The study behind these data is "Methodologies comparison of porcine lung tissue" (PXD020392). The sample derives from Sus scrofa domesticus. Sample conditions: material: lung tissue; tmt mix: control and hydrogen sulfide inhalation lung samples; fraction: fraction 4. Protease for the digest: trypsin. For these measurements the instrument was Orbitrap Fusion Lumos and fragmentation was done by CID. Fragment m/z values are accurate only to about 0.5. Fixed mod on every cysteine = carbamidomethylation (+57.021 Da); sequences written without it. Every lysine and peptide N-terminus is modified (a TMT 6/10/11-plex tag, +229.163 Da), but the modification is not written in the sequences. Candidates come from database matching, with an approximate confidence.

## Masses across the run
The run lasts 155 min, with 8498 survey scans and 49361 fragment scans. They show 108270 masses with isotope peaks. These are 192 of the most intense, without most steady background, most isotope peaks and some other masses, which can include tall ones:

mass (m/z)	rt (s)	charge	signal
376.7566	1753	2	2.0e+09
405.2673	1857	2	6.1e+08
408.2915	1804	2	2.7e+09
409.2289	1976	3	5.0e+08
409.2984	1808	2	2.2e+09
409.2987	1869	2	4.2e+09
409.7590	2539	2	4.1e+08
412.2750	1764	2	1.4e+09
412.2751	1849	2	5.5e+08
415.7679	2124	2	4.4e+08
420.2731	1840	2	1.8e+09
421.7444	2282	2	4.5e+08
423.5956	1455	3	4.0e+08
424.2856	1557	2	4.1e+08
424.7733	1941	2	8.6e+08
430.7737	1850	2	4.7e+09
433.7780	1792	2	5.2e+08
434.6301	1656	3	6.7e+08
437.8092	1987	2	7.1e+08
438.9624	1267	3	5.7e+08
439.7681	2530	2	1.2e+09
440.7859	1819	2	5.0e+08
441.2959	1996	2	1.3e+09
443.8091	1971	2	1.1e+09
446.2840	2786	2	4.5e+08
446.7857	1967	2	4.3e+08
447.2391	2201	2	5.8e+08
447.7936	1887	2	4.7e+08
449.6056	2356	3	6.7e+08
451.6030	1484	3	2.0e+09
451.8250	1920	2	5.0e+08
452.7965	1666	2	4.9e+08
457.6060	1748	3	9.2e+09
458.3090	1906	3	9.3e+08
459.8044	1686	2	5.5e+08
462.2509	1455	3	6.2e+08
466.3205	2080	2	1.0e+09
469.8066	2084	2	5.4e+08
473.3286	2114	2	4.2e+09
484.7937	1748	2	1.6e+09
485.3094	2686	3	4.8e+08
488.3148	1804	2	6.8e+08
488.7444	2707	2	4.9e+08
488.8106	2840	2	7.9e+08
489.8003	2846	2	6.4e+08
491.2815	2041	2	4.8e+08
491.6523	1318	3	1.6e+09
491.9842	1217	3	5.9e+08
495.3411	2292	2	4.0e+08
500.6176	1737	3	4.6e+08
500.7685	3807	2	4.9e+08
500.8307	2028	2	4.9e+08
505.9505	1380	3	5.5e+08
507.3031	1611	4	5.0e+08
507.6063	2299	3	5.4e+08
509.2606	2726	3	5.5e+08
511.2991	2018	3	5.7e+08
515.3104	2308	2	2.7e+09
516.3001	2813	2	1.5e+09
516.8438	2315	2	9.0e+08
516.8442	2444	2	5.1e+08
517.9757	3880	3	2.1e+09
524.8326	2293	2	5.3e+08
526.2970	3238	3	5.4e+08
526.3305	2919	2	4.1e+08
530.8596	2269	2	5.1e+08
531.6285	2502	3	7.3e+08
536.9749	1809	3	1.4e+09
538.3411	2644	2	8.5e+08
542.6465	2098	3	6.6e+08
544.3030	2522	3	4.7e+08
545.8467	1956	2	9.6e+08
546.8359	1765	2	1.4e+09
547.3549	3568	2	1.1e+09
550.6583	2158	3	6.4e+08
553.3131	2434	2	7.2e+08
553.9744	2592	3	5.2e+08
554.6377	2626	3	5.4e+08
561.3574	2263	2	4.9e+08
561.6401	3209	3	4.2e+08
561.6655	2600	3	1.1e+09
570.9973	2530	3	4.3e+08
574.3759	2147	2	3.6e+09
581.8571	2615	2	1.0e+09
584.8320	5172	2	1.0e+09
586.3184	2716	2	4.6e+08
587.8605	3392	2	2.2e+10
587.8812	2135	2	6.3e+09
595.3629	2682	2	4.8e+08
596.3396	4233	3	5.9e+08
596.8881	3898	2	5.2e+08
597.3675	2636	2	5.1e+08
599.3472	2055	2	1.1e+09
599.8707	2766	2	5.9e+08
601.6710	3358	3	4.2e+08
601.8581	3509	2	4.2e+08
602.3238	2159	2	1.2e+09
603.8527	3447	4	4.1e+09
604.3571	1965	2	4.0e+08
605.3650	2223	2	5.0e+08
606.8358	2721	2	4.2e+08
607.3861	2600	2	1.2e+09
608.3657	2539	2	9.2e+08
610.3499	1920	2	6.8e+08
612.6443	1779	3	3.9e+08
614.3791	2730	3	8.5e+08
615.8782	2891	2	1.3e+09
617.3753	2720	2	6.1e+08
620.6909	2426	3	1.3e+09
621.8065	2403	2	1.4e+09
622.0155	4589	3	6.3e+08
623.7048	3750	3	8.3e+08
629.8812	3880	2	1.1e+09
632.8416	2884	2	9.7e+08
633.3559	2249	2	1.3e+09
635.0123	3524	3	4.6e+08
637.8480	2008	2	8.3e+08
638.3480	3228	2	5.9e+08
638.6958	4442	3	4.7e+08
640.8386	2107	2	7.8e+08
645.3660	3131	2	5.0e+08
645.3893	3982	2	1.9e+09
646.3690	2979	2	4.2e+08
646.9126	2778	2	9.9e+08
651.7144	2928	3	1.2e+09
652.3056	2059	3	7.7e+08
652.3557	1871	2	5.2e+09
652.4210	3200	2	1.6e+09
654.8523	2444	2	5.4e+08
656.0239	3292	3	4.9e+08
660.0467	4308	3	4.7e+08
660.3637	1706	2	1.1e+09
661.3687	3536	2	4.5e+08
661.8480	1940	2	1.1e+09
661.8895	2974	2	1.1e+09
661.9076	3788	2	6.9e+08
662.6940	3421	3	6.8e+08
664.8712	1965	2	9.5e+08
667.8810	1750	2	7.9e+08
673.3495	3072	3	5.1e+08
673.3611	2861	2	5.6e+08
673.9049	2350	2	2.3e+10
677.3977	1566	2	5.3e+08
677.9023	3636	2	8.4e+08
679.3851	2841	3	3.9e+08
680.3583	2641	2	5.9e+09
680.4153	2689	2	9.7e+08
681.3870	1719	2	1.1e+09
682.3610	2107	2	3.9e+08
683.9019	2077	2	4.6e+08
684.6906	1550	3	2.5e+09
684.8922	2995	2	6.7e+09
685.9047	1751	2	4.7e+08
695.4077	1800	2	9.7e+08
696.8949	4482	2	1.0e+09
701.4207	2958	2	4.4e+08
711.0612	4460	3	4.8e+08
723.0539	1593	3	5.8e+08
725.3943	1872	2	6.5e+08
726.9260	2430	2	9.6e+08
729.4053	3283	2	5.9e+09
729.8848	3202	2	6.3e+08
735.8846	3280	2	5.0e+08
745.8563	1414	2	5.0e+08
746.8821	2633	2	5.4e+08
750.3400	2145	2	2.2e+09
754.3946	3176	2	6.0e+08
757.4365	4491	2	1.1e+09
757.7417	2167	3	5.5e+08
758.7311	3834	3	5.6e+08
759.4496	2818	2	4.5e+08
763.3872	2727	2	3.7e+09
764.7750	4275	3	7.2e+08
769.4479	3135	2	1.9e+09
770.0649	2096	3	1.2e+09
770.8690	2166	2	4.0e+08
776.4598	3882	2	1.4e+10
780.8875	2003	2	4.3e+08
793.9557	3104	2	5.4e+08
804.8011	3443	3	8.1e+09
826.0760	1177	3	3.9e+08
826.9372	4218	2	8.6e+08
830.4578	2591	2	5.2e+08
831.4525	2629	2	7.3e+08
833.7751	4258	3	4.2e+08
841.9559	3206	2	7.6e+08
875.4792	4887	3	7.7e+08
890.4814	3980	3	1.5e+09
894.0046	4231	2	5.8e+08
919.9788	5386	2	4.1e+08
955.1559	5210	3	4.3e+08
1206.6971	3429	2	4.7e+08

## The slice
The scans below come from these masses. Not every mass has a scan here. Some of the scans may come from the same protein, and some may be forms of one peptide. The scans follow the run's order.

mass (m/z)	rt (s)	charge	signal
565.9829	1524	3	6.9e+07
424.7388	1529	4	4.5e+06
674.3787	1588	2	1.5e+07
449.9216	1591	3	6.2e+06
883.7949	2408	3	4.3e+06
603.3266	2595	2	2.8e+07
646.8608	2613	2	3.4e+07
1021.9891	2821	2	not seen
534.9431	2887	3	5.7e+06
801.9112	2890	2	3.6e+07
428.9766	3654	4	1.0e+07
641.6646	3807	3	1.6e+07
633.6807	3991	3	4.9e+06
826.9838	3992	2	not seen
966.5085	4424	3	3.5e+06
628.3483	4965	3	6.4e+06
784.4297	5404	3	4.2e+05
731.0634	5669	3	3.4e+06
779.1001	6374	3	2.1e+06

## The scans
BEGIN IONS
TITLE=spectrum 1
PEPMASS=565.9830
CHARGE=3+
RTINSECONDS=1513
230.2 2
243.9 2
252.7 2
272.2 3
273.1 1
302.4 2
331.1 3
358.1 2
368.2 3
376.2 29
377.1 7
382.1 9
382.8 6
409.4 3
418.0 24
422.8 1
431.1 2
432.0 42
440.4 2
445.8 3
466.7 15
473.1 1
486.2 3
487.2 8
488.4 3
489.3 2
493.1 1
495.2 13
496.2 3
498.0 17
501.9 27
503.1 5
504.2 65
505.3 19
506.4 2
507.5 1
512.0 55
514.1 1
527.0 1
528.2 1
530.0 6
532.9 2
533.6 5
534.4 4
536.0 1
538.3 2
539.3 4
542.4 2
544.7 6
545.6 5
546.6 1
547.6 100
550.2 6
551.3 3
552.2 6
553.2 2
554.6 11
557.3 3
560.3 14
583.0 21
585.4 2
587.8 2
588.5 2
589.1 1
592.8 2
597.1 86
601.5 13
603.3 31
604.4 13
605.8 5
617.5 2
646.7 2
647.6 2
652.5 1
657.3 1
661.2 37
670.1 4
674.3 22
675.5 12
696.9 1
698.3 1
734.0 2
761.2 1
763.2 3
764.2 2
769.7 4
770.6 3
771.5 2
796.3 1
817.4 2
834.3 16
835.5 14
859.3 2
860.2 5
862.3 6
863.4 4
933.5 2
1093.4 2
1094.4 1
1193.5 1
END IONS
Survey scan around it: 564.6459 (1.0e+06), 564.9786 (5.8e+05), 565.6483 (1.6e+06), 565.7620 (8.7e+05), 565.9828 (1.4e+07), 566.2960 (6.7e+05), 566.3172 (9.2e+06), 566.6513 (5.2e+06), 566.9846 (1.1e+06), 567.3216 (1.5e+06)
Fragment matches: 376.2 y1, 504.2 y2, 603.3 y3, 674.3 y4, 834.3 y5, 418.0 y5(2+), 933.5 y6, 601.5 y9(2+), 495.2 b2, 552.2 b3, 763.2 b5, 382.1 b5(2+), 862.3 b6, 432.0 b6(2+), 512.0 b7(2+), 547.6 b8(2+), 597.1 b9(2+), 661.2 b10(2+), 486.2 y2-H2O, 487.2 y2-NH3, 817.4 y5-NH3, 560.3 prec-H2O(3+), 377.1 y1 iso1, 488.4 y2-NH3 iso1, 496.2 b2 iso1, 505.3 y2 iso1, 553.2 b3 iso1, 604.4 y3 iso1, 675.5 y4 iso1, 764.2 b5 iso1, 863.4 b6 iso1
Peptide call: QHGPNVCAVQK 99%
Source protein: Transforming growth factor-beta-induced protein ig-h3 (TGFBI, O11780)

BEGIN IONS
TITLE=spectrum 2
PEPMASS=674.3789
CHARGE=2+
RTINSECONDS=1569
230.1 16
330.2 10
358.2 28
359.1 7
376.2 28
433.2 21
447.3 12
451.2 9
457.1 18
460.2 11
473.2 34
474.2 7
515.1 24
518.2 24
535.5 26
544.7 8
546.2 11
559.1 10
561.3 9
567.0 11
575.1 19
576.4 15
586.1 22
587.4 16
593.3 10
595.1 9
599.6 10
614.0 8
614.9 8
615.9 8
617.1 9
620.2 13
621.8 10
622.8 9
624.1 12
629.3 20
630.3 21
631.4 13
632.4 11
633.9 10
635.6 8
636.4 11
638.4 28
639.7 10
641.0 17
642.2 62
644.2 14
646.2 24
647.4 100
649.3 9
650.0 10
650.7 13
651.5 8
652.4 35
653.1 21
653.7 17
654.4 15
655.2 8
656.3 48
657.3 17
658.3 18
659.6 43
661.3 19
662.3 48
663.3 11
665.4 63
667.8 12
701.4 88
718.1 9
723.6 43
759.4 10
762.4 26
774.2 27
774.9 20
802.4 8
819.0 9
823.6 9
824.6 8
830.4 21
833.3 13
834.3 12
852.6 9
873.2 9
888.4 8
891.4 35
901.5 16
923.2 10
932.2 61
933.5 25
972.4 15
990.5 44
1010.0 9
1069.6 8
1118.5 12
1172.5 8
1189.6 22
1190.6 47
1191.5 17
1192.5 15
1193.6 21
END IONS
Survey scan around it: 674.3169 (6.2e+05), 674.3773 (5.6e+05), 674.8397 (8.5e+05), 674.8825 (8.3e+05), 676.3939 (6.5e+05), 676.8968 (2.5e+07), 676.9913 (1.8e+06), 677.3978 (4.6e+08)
Fragment matches: 376.2 y1, 447.3 y2, 518.2 y3, 647.4 y4, 762.4 y5, 891.4 y6, 990.5 y7, 358.2 b1, 701.4 b4, 830.4 b5, 901.5 b6, 972.4 b7, 629.3 y4-H2O, 630.3 y4-NH3, 330.2 a1, 665.4 prec-H2O(2+), 359.1 b1 iso1
Peptide call: QVEDEAAK 99%
Source protein: Periplakin (PPL, F1RK90)

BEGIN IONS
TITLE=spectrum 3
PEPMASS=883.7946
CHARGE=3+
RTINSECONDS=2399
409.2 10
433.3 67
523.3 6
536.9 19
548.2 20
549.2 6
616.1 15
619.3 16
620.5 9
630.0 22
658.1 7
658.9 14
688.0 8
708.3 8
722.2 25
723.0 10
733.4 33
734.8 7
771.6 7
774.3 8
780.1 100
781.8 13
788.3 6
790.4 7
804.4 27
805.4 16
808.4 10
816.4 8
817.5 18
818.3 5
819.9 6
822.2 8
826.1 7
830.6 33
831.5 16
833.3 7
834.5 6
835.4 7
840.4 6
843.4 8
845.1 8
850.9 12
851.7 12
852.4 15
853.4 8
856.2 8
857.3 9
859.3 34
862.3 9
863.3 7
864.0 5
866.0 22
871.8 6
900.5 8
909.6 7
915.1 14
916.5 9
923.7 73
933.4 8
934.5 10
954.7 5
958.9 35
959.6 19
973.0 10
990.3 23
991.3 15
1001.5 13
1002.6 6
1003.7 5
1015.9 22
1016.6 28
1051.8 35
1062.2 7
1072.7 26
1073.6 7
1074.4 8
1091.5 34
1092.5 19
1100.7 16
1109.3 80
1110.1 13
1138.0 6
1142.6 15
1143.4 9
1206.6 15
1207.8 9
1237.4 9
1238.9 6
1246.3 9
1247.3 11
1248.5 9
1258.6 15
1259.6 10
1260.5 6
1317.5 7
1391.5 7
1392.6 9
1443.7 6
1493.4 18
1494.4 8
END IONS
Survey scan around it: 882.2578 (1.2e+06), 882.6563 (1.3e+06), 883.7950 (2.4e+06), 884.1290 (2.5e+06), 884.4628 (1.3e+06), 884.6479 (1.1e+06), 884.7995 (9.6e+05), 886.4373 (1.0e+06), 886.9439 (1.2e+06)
Fragment matches: 433.3 y2, 548.2 y3, 619.3 y4, 733.4 y5, 804.4 y6, 933.4 y7, 990.3 y8, 1091.5 y9, 1206.6 y10, 1391.5 y12, 817.5 b3, 409.2 b3(2+), 1001.5 b5, 1072.7 b6, 536.9 b6(2+), 1258.6 b7, 630.0 b7(2+), 1443.7 b9, 722.2 b9(2+), 780.1 b10(2+), 830.6 b11(2+), 859.3 b12(2+), 923.7 b13(2+), 958.9 b14(2+), 1015.9 b15(2+), 1051.8 b16(2+), 1109.3 b17(2+), 916.5 y7-NH3, 549.2 y3 iso1, 620.5 y4 iso1, 805.4 y6 iso1, 818.3 b3 iso1, 991.3 y8 iso1, 1002.6 b5 iso1, 1073.6 b6 iso1, 1092.5 y9 iso1, 1259.6 b7 iso1
Peptide call: KTEPSAWGQDTGEANAN(deam)GK 99%
Source protein: Metadherin (A0A8D0T7B9)

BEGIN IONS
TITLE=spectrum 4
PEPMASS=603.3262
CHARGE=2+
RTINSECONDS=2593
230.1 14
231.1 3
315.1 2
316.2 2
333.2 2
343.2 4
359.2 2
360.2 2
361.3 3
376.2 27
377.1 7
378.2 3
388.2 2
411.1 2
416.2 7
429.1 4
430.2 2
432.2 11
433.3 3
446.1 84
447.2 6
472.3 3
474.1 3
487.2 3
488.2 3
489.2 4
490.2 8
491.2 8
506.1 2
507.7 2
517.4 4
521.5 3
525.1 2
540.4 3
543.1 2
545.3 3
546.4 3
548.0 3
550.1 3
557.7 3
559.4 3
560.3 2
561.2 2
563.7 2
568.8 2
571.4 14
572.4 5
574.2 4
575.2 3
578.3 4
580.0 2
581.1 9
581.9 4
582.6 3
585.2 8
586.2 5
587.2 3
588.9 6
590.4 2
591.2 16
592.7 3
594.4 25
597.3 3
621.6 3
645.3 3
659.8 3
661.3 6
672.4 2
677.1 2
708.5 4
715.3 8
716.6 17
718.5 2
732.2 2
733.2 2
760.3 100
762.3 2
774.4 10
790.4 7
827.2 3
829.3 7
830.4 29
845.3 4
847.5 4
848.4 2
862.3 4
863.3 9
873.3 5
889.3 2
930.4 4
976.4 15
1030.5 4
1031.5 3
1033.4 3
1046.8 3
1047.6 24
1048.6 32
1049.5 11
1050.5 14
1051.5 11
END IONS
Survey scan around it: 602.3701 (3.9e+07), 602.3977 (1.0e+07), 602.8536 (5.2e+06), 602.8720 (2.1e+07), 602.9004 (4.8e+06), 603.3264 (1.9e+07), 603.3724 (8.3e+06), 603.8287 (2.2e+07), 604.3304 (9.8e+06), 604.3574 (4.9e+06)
Fragment matches: 333.2 y3, 446.1 y4, 561.2 y5, 790.4 y7, 416.2 b1, 517.4 b2, 645.3 b3, 760.3 b4, 873.3 b5, 930.4 b6, 315.1 y3-H2O, 388.2 a1, 489.2 a2, 594.4 prec-H2O(2+), 447.2 y4 iso1
Peptide call: WTQDLGTR 99%
Source protein: Beta-glucuronidase (GUSB, Q4FAT7)

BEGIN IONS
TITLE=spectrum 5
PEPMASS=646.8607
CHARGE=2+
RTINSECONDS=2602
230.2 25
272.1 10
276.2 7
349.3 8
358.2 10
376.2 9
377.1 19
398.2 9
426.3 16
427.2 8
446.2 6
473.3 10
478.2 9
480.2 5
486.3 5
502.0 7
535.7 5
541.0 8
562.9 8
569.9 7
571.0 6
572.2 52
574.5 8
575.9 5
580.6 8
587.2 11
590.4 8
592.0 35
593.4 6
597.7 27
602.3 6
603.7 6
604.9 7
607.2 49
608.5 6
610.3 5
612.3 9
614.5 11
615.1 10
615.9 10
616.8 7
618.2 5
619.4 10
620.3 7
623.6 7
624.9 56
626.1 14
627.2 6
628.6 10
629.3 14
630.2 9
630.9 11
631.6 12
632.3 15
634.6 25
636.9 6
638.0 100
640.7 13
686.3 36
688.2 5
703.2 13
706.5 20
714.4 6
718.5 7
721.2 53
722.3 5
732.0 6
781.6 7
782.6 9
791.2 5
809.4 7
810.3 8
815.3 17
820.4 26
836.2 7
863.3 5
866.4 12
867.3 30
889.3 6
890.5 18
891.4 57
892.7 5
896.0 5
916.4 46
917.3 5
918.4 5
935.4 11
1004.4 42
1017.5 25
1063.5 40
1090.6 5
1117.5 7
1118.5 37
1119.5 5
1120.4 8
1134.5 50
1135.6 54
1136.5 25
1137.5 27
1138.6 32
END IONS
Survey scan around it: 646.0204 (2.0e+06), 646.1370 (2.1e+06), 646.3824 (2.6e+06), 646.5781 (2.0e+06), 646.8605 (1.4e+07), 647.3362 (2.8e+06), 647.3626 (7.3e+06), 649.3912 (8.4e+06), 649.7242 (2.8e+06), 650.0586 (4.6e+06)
Fragment matches: 473.3 y4, 587.2 y5, 686.3 y6, 815.3 y7, 916.4 y8, 377.1 b1, 478.2 b2, 607.2 b3, 820.4 b5, 891.4 b6, 1004.4 b7, 1118.5 b8, 272.1 y2-NH3, 349.3 a1, 1090.6 a8, 638.0 prec-H2O(2+), 917.3 y8 iso1, 1119.5 b8 iso1
Peptide call: FTEVNAINR 99%
Source protein: Periplakin (PPL, F1RK90)

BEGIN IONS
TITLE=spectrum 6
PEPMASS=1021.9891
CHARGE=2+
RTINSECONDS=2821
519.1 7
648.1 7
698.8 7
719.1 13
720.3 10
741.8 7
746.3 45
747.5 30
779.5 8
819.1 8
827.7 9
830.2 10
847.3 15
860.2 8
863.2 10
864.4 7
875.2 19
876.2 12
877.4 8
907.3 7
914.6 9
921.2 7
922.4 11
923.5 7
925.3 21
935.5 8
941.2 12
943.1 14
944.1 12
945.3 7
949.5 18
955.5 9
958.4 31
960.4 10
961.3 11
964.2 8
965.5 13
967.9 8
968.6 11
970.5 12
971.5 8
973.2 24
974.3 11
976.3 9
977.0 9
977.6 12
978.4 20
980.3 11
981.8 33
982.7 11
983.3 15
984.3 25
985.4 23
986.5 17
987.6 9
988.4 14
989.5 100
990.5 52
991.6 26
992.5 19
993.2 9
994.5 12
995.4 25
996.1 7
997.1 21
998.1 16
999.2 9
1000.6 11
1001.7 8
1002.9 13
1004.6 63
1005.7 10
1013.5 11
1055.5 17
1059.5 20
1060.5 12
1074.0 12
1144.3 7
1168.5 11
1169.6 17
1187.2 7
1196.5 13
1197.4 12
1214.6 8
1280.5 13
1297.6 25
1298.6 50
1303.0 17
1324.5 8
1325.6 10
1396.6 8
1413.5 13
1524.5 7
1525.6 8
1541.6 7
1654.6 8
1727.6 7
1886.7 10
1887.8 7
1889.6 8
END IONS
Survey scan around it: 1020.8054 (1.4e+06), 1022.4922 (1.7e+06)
Fragment matches: 519.1 y5, 648.1 y6, 984.3 y9, 1055.5 y10, 1168.5 y11, 1297.6 y12, 746.3 b4, 875.2 b5, 988.4 b6, 1059.5 b7, 1196.5 b8, 1324.5 b9, 970.5 b6-H2O, 960.4 a6, 847.3 y8 or a5, 876.2 b5 iso1, 1060.5 b7 iso1, 1197.4 b8 iso1
Peptide call: SWQDELAHQAEEGSAR 99%
Source protein: Metadherin (A0A8D0T7B9)

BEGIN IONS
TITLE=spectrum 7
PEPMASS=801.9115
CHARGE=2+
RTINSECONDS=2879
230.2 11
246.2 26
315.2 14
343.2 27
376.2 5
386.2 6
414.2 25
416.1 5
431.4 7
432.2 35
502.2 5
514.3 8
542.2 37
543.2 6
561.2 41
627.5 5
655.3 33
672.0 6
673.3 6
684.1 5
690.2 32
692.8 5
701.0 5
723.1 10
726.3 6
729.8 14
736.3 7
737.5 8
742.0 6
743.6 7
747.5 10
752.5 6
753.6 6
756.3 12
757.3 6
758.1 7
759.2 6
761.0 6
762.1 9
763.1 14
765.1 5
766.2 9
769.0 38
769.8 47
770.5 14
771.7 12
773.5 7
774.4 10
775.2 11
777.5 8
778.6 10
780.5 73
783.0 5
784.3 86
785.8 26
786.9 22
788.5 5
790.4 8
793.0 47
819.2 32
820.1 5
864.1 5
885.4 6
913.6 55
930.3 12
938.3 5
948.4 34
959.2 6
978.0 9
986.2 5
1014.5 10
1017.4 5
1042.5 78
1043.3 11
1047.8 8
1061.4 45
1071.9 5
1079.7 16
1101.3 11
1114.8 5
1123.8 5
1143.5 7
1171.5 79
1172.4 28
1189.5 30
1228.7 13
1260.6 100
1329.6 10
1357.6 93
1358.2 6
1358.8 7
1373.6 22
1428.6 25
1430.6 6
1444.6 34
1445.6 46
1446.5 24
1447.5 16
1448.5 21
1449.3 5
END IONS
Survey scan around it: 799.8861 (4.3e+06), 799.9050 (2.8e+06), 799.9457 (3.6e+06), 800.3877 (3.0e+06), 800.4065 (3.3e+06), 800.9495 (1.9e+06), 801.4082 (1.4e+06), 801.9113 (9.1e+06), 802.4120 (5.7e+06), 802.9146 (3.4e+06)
Fragment matches: 246.2 y2, 432.2 y4, 561.2 y5, 690.2 y6, 819.2 y7, 948.4 y8, 1061.4 y9, 1189.5 y10, 1260.6 y11, 343.2 b1, 414.2 b2, 542.2 b3, 655.3 b4, 784.3 b5, 913.6 b6, 1042.5 b7, 1171.5 b8, 1228.7 b9, 1357.6 b10, 1428.6 b11, 673.3 y6-NH3, 930.3 y8-H2O, 315.2 a1, 386.2 a2, 514.3 a3, 756.3 a5, 885.4 a6, 1014.5 a7, 1143.5 a8, 1329.6 a10, 793.0 prec-H2O(2+), 820.1 y7 iso1, 1043.3 b7 iso1
Peptide call: LAQLEEEEGEAR 99%
Source protein: Periplakin (PPL, F1RK90)

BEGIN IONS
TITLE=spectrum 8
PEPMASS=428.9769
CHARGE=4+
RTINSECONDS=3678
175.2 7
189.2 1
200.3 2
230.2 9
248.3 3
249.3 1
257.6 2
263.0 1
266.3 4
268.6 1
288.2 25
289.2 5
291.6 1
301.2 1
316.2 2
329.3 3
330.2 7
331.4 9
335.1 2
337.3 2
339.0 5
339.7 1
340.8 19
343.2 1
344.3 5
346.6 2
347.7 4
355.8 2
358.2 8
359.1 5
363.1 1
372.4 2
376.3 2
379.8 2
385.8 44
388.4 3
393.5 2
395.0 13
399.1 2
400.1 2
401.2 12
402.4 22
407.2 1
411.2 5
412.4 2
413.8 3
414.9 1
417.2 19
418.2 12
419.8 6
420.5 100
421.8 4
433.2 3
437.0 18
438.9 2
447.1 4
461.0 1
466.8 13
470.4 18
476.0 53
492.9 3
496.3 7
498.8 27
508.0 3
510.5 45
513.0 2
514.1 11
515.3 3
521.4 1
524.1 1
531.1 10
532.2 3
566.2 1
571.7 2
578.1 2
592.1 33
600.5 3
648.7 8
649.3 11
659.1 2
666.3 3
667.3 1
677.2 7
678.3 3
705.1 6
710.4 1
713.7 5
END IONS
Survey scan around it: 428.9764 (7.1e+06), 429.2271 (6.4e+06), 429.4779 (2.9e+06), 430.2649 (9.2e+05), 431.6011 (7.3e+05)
Fragment matches: -
Peptide call: no peptide assigned

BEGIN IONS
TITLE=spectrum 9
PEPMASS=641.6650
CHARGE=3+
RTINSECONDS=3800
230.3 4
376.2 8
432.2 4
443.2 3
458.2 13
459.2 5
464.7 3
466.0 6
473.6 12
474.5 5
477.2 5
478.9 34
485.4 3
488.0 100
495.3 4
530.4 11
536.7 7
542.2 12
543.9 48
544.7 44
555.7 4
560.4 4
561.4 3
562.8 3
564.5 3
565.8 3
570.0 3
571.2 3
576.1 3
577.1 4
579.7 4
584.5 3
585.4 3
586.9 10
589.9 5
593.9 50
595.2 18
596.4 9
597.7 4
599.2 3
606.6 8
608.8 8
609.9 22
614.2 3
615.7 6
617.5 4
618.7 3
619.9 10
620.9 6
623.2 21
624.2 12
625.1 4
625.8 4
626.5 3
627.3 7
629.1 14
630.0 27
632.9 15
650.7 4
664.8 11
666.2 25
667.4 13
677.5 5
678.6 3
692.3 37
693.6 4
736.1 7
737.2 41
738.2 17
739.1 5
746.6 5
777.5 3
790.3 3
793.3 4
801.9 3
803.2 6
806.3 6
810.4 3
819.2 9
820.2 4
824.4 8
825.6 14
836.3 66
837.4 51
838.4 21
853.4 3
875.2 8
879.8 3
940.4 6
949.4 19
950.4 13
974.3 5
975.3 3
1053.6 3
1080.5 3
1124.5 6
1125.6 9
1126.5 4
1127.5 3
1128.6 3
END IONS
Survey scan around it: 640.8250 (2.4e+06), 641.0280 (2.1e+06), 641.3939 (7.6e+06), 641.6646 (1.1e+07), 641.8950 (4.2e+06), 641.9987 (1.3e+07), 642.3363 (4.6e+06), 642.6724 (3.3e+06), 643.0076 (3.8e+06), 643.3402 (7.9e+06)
Fragment matches: 432.2 y3, 595.2 y4, 666.2 y5, 737.2 y6, 836.3 y7, 949.4 y8, 543.9 y9(2+), 623.2 b3, 974.3 b6, 488.0 b6(2+), 593.9 b8(2+), 629.1 b9(2+), 664.8 b10(2+), 810.4 b12(2+), 875.2 b13(2+), 819.2 b5-H2O or y7-NH3, 738.2 y6 iso1, 950.4 y8 iso1, 975.3 b6 iso1
Peptide call: DYDLTHIVAAYQER 99%
Source protein: Transmembrane protein 231 (A0A4X1SVI8)

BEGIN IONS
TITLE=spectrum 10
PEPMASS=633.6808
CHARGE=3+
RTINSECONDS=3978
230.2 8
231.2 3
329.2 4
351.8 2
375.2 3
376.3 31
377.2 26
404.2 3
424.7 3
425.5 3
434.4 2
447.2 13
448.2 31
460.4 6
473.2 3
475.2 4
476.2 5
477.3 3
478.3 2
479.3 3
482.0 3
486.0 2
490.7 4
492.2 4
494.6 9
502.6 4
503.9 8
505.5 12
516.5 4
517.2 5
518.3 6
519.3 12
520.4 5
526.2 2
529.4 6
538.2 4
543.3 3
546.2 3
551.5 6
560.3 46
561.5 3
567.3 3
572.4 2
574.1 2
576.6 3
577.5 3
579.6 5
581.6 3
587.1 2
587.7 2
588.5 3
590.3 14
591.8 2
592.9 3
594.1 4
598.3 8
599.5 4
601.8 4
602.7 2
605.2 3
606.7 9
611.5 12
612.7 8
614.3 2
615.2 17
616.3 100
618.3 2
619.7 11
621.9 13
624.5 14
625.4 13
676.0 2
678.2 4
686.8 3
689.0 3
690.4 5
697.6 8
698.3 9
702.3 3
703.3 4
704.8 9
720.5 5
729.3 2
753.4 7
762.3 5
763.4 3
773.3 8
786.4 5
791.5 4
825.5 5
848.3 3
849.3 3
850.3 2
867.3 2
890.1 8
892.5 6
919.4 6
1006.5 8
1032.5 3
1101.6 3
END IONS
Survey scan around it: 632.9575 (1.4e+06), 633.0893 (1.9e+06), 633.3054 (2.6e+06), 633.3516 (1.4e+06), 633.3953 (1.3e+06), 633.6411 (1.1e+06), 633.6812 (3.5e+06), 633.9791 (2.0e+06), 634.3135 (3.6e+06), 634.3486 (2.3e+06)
Fragment matches: 376.3 y1, 505.5 y2, 606.7 y3, 698.3 b11(2+)
Peptide call: ALSEFAALM(ox)NTEK 90%
Source protein: CD109 molecule (A0A8D1YUA6)

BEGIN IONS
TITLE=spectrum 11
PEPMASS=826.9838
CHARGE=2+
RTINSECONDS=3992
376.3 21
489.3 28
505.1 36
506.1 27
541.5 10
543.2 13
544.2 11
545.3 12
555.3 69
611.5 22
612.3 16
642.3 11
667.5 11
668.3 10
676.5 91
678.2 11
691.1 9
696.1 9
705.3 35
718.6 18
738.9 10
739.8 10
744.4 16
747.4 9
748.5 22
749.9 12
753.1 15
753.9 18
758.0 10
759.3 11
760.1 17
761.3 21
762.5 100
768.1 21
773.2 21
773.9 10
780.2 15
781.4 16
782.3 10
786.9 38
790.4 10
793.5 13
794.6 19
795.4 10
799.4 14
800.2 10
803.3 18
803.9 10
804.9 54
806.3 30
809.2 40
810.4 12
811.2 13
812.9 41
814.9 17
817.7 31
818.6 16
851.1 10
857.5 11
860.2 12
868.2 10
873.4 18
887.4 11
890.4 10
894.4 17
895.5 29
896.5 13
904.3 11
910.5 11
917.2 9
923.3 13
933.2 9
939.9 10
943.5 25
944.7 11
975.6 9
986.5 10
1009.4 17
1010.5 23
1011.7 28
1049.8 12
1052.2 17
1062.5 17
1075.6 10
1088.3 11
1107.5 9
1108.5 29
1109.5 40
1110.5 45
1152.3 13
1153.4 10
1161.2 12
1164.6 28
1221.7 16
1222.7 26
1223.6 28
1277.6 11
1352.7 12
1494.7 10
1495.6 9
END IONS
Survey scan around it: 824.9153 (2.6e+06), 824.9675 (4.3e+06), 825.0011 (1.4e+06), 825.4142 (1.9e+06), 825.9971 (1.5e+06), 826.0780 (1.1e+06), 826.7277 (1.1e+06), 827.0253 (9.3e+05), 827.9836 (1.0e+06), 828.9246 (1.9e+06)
Fragment matches: 376.3 y1, 489.3 y2, 790.4 y5, 975.6 y7, 1062.5 y8, 1164.6 b9, 1277.6 b10, 817.7 prec-H2O(2+)
Peptide call: FTLSANVSDLK 90%
Source protein: Vacuolar protein sorting-associated protein 16 homolog (A0A8D2CF26)

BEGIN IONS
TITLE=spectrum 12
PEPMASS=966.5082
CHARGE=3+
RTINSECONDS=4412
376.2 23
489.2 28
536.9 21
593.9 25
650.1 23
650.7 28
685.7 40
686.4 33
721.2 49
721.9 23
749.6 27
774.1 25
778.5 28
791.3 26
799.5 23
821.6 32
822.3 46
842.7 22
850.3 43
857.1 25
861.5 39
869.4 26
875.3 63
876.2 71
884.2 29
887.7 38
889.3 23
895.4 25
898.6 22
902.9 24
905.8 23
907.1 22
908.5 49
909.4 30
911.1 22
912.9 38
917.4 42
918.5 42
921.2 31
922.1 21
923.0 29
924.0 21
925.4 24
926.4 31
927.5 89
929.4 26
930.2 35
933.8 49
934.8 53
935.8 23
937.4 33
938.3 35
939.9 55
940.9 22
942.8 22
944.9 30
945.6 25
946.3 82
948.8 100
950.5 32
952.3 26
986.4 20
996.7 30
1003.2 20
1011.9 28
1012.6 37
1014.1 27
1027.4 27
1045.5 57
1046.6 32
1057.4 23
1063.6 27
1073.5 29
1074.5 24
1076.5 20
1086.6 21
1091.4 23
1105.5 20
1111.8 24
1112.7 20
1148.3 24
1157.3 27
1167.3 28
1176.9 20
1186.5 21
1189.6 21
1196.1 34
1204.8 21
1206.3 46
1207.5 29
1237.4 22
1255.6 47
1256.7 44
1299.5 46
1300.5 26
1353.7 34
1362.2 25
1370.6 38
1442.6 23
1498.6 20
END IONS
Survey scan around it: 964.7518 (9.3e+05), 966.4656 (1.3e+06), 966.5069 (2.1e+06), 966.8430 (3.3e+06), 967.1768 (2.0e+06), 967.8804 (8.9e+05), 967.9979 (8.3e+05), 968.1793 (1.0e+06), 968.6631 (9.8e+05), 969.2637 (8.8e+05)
Fragment matches: 489.2 y5, 875.3 y9, 1045.5 y11, 1255.6 y13, 912.9 y20(2+), 948.8 y21(2+), 1073.5 b11, 1186.5 b12, 1299.5 b13, 1370.6 b14, 721.2 b15(2+), 1498.6 b16, 778.5 b17(2+), 822.3 b18(2+), 1011.9 b22(2+), 1362.2 b30(2+), 861.5 b19-H2O(2+), 1196.1 b26-H2O(2+), 1046.6 y11 iso1, 1074.5 b11 iso1, 1256.7 y13 iso1, 1300.5 b13 iso1
Peptide call: SPGGSSGGEGALIAAGGSPLGLGTDIGGSIR 90%
Source protein: Fatty-acid amide hydrolase 1 (FAAH, Q9TUI8)

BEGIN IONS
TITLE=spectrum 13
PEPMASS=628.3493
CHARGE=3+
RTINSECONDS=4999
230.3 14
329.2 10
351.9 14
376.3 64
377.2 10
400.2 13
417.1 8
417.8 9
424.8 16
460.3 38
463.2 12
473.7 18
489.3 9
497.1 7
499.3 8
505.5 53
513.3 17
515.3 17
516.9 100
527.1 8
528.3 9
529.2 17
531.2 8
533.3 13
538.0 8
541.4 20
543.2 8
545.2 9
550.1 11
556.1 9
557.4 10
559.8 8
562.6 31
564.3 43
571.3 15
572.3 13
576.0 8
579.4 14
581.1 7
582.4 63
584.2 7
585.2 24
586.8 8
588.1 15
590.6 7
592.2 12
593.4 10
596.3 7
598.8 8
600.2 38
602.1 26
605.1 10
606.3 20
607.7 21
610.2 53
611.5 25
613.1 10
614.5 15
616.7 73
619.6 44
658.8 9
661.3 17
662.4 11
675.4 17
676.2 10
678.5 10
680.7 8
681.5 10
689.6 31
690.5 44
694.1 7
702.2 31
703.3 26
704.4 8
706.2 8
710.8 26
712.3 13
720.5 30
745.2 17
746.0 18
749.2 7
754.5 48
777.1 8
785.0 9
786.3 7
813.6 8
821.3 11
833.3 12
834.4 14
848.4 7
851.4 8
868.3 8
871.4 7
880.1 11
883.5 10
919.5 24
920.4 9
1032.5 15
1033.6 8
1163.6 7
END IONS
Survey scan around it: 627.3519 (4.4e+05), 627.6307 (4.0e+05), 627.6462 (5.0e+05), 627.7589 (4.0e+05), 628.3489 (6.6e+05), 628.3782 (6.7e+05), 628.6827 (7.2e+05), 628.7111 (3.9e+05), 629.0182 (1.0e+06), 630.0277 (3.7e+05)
Compared with scan 10, the neutral mass is about 15.99 Da lighter. Recurring here: that scan's y1, y2 and y3.
Fragment matches: 376.3 y1, 505.5 y2, 606.3 y3, 720.5 y4, 851.4 y5, 848.4 b6, 424.8 b6(2+), 919.5 b7, 460.3 b7(2+), 1032.5 b8, 516.9 b8(2+), 1163.6 b9, 582.4 b9(2+), 689.6 b11(2+), 754.5 b12(2+), 834.4 y5-NH3, 377.2 y1 iso1, 920.4 b7 iso1, 1033.6 b8 iso1
Peptide call: ALSEFAALMNTEK 99%
Source protein: CD109 molecule (A0A8D1YUA6)

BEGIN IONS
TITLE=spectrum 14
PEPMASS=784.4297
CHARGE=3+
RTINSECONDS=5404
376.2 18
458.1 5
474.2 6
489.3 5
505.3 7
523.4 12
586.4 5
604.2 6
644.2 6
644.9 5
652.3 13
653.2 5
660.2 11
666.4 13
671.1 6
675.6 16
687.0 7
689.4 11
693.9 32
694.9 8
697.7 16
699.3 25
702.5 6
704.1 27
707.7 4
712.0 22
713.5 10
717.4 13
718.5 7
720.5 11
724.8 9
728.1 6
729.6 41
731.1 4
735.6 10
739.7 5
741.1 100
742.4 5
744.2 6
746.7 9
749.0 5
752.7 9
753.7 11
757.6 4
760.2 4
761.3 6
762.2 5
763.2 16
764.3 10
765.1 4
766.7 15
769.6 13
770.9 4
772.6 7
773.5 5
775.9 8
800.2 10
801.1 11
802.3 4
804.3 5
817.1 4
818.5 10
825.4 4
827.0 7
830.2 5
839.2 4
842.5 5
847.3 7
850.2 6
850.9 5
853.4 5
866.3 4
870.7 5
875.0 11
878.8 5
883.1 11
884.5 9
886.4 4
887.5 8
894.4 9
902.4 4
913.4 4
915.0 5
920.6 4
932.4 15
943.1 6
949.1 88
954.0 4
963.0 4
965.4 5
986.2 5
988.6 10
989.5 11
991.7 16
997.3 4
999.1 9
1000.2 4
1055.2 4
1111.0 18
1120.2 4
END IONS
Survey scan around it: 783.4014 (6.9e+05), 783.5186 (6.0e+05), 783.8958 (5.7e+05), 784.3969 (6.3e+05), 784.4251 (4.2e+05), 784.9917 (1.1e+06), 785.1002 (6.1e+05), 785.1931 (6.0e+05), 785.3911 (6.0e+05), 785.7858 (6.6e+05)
Fragment matches: 376.2 y1, 523.4 y2, 652.3 y3, 894.4 y5, 932.4 y14(2+), 693.9 b10(2+), 729.6 b11(2+), 720.5 b11-H2O(2+), 653.2 y3 iso1
Peptide call: EEFVLTPIEVAIEEM(ox)K 99%
Source protein: Dedicator of cytokinesis 8 (DOCK8, A0A4X1W5K1)

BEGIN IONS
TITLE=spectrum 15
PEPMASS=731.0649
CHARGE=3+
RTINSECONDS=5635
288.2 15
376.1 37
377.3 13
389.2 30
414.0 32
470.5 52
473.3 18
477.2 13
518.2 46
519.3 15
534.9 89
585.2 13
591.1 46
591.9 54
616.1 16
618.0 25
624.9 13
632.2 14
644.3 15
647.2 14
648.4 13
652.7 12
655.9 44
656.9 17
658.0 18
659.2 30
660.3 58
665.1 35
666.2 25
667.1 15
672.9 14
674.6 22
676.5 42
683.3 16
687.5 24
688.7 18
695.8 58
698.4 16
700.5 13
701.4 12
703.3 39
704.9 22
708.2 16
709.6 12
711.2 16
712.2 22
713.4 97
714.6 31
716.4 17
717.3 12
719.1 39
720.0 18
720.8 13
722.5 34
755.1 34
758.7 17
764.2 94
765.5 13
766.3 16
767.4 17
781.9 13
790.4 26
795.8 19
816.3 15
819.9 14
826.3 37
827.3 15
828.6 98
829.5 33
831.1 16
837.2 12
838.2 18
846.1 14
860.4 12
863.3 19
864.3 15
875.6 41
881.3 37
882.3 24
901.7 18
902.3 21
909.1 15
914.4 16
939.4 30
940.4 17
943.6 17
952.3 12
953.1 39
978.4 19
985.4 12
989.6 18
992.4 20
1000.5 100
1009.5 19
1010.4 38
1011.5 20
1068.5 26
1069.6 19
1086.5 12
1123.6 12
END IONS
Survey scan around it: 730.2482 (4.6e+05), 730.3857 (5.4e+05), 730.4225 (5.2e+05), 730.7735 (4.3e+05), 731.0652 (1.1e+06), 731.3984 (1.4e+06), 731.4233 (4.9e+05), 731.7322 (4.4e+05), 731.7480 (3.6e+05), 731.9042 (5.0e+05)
Fragment matches: 288.2 y2, 389.2 y3, 518.2 y4, 665.1 y5, 766.3 y6, 881.3 y7, 1010.4 y8, 1123.6 y9, 683.3 y11(2+), 585.2 b3, 826.3 b5, 939.4 b6, 1068.5 b7, 591.1 b8(2+), 655.9 b9(2+), 764.2 b11(2+), 863.3 y7-H2O, 828.6 b12-H2O(2+), 713.4 b10(2+) or b4, 519.3 y4 iso1, 827.3 b5 iso1, 882.3 y7 iso1, 940.4 b6 iso1, 1011.5 y8 iso1, 1069.6 b7 iso1
Peptide call: NIQQIIEIEDTFETLR 99%
Source protein: Transforming growth factor-beta-induced protein ig-h3 (TGFBI, O11780)

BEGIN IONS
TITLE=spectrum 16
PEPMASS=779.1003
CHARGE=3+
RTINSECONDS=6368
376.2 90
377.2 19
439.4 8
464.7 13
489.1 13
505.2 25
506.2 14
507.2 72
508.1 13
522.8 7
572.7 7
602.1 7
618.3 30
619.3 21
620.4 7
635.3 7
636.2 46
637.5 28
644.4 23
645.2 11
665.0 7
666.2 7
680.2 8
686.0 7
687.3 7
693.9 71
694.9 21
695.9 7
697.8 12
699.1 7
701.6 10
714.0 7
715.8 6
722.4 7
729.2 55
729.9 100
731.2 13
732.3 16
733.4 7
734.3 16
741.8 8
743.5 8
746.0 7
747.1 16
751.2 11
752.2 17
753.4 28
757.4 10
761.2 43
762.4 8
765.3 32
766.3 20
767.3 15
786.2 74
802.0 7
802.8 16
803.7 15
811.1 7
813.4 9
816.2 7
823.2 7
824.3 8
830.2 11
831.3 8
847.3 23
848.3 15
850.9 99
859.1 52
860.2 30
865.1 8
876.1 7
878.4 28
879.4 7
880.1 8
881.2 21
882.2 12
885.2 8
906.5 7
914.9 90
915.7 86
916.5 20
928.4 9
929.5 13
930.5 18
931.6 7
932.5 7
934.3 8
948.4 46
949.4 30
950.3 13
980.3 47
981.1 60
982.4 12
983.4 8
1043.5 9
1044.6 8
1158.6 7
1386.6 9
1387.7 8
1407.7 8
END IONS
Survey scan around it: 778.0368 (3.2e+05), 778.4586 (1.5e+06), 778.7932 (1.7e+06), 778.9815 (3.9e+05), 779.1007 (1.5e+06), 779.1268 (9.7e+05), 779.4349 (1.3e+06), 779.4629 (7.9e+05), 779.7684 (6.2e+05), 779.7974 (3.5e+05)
Against scan 14, the neutral mass is about 15.99 Da lighter. Shared peaks include scan 14's b10(2+), b11(2+) and y1. Shifted by that mass: that scan's y2 to 507.2, y3 to 636.2, y5 to 878.4.
Fragment matches: 376.2 y1, 507.2 y2, 636.2 y3, 765.3 y4, 878.4 y5, 949.4 y6, 734.3 b4, 847.3 b5, 948.4 b6, 1158.6 b8, 644.4 b9(2+), 1386.6 b10, 693.9 b10(2+), 729.2 b11(2+), 786.2 b12(2+), 914.9 b14(2+), 980.3 b15(2+), 930.5 b6-H2O, 850.9 y13(2+) or b13(2+), 377.2 y1 iso1, 508.1 y2 iso1, 766.3 y4 iso1, 848.3 b5 iso1, 879.4 y5 iso1, 931.6 b6-H2O iso1, 950.3 y6 iso1
Peptide call: EEFVLTPIEVAIEEMK 99%
Source protein: Dedicator of cytokinesis 8 (DOCK8, A0A4X1W5K1)

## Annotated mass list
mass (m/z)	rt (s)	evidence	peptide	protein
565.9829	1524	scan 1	QHGPNVCAVQK	TGFBI
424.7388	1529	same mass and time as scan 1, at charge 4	QHGPNVCAVQK	TGFBI
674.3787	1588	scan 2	QVEDEAAK	PPL
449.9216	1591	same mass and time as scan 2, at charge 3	QVEDEAAK	PPL
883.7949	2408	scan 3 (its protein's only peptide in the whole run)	KTEPSAWGQDTGEANAN(deam)GK	Metadherin (A0A8D0T7B9) (rests on one peptide)
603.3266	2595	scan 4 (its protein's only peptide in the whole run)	WTQDLGTR	GUSB (rests on one peptide)
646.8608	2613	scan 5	FTEVNAINR	PPL
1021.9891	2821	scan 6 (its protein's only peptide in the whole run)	SWQDELAHQAEEGSAR	Metadherin (A0A8D0T7B9) (rests on one peptide)
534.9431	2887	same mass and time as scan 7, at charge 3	LAQLEEEEGEAR	PPL
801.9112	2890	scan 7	LAQLEEEEGEAR	PPL
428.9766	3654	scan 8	no label	-
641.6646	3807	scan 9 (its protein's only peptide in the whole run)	DYDLTHIVAAYQER	Transmembrane protein 231 (A0A4X1SVI8) (rests on one peptide)
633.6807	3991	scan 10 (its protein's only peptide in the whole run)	ALSEFAALM(ox)NTEK	CD109 molecule (A0A8D1YUA6) (rests on one peptide)
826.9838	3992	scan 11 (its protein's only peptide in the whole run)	FTLSANVSDLK	Vacuolar protein sorting-associated protein 16 homolog (A0A8D2CF26) (rests on one peptide)
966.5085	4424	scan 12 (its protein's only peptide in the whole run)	SPGGSSGGEGALIAAGGSPLGLGTDIGGSIR	FAAH (rests on one peptide)
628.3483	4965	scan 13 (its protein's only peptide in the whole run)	ALSEFAALMNTEK	CD109 molecule (A0A8D1YUA6) (rests on one peptide)
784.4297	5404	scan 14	EEFVLTPIEVAIEEM(ox)K	DOCK8
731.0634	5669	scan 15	NIQQIIEIEDTFETLR	TGFBI
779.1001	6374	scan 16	EEFVLTPIEVAIEEMK	DOCK8

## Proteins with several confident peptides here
- Scans 1 and 15: 2 peptides of Transforming growth factor-beta-induced protein ig-h3 (TGFBI, O11780). These scans cover residues 43-53 and 242-257 of its 683 residues.
- Scans 2, 5 and 7: 3 peptides of Periplakin (PPL, F1RK90). These scans cover residues 1016-1024, 1305-1312 and 1596-1607 of its 1925 residues.
- Scans 3 and 6: 2 peptides of Metadherin (A0A8D0T7B9). These scans cover residues 5-20 and 316-334 of its 613 residues.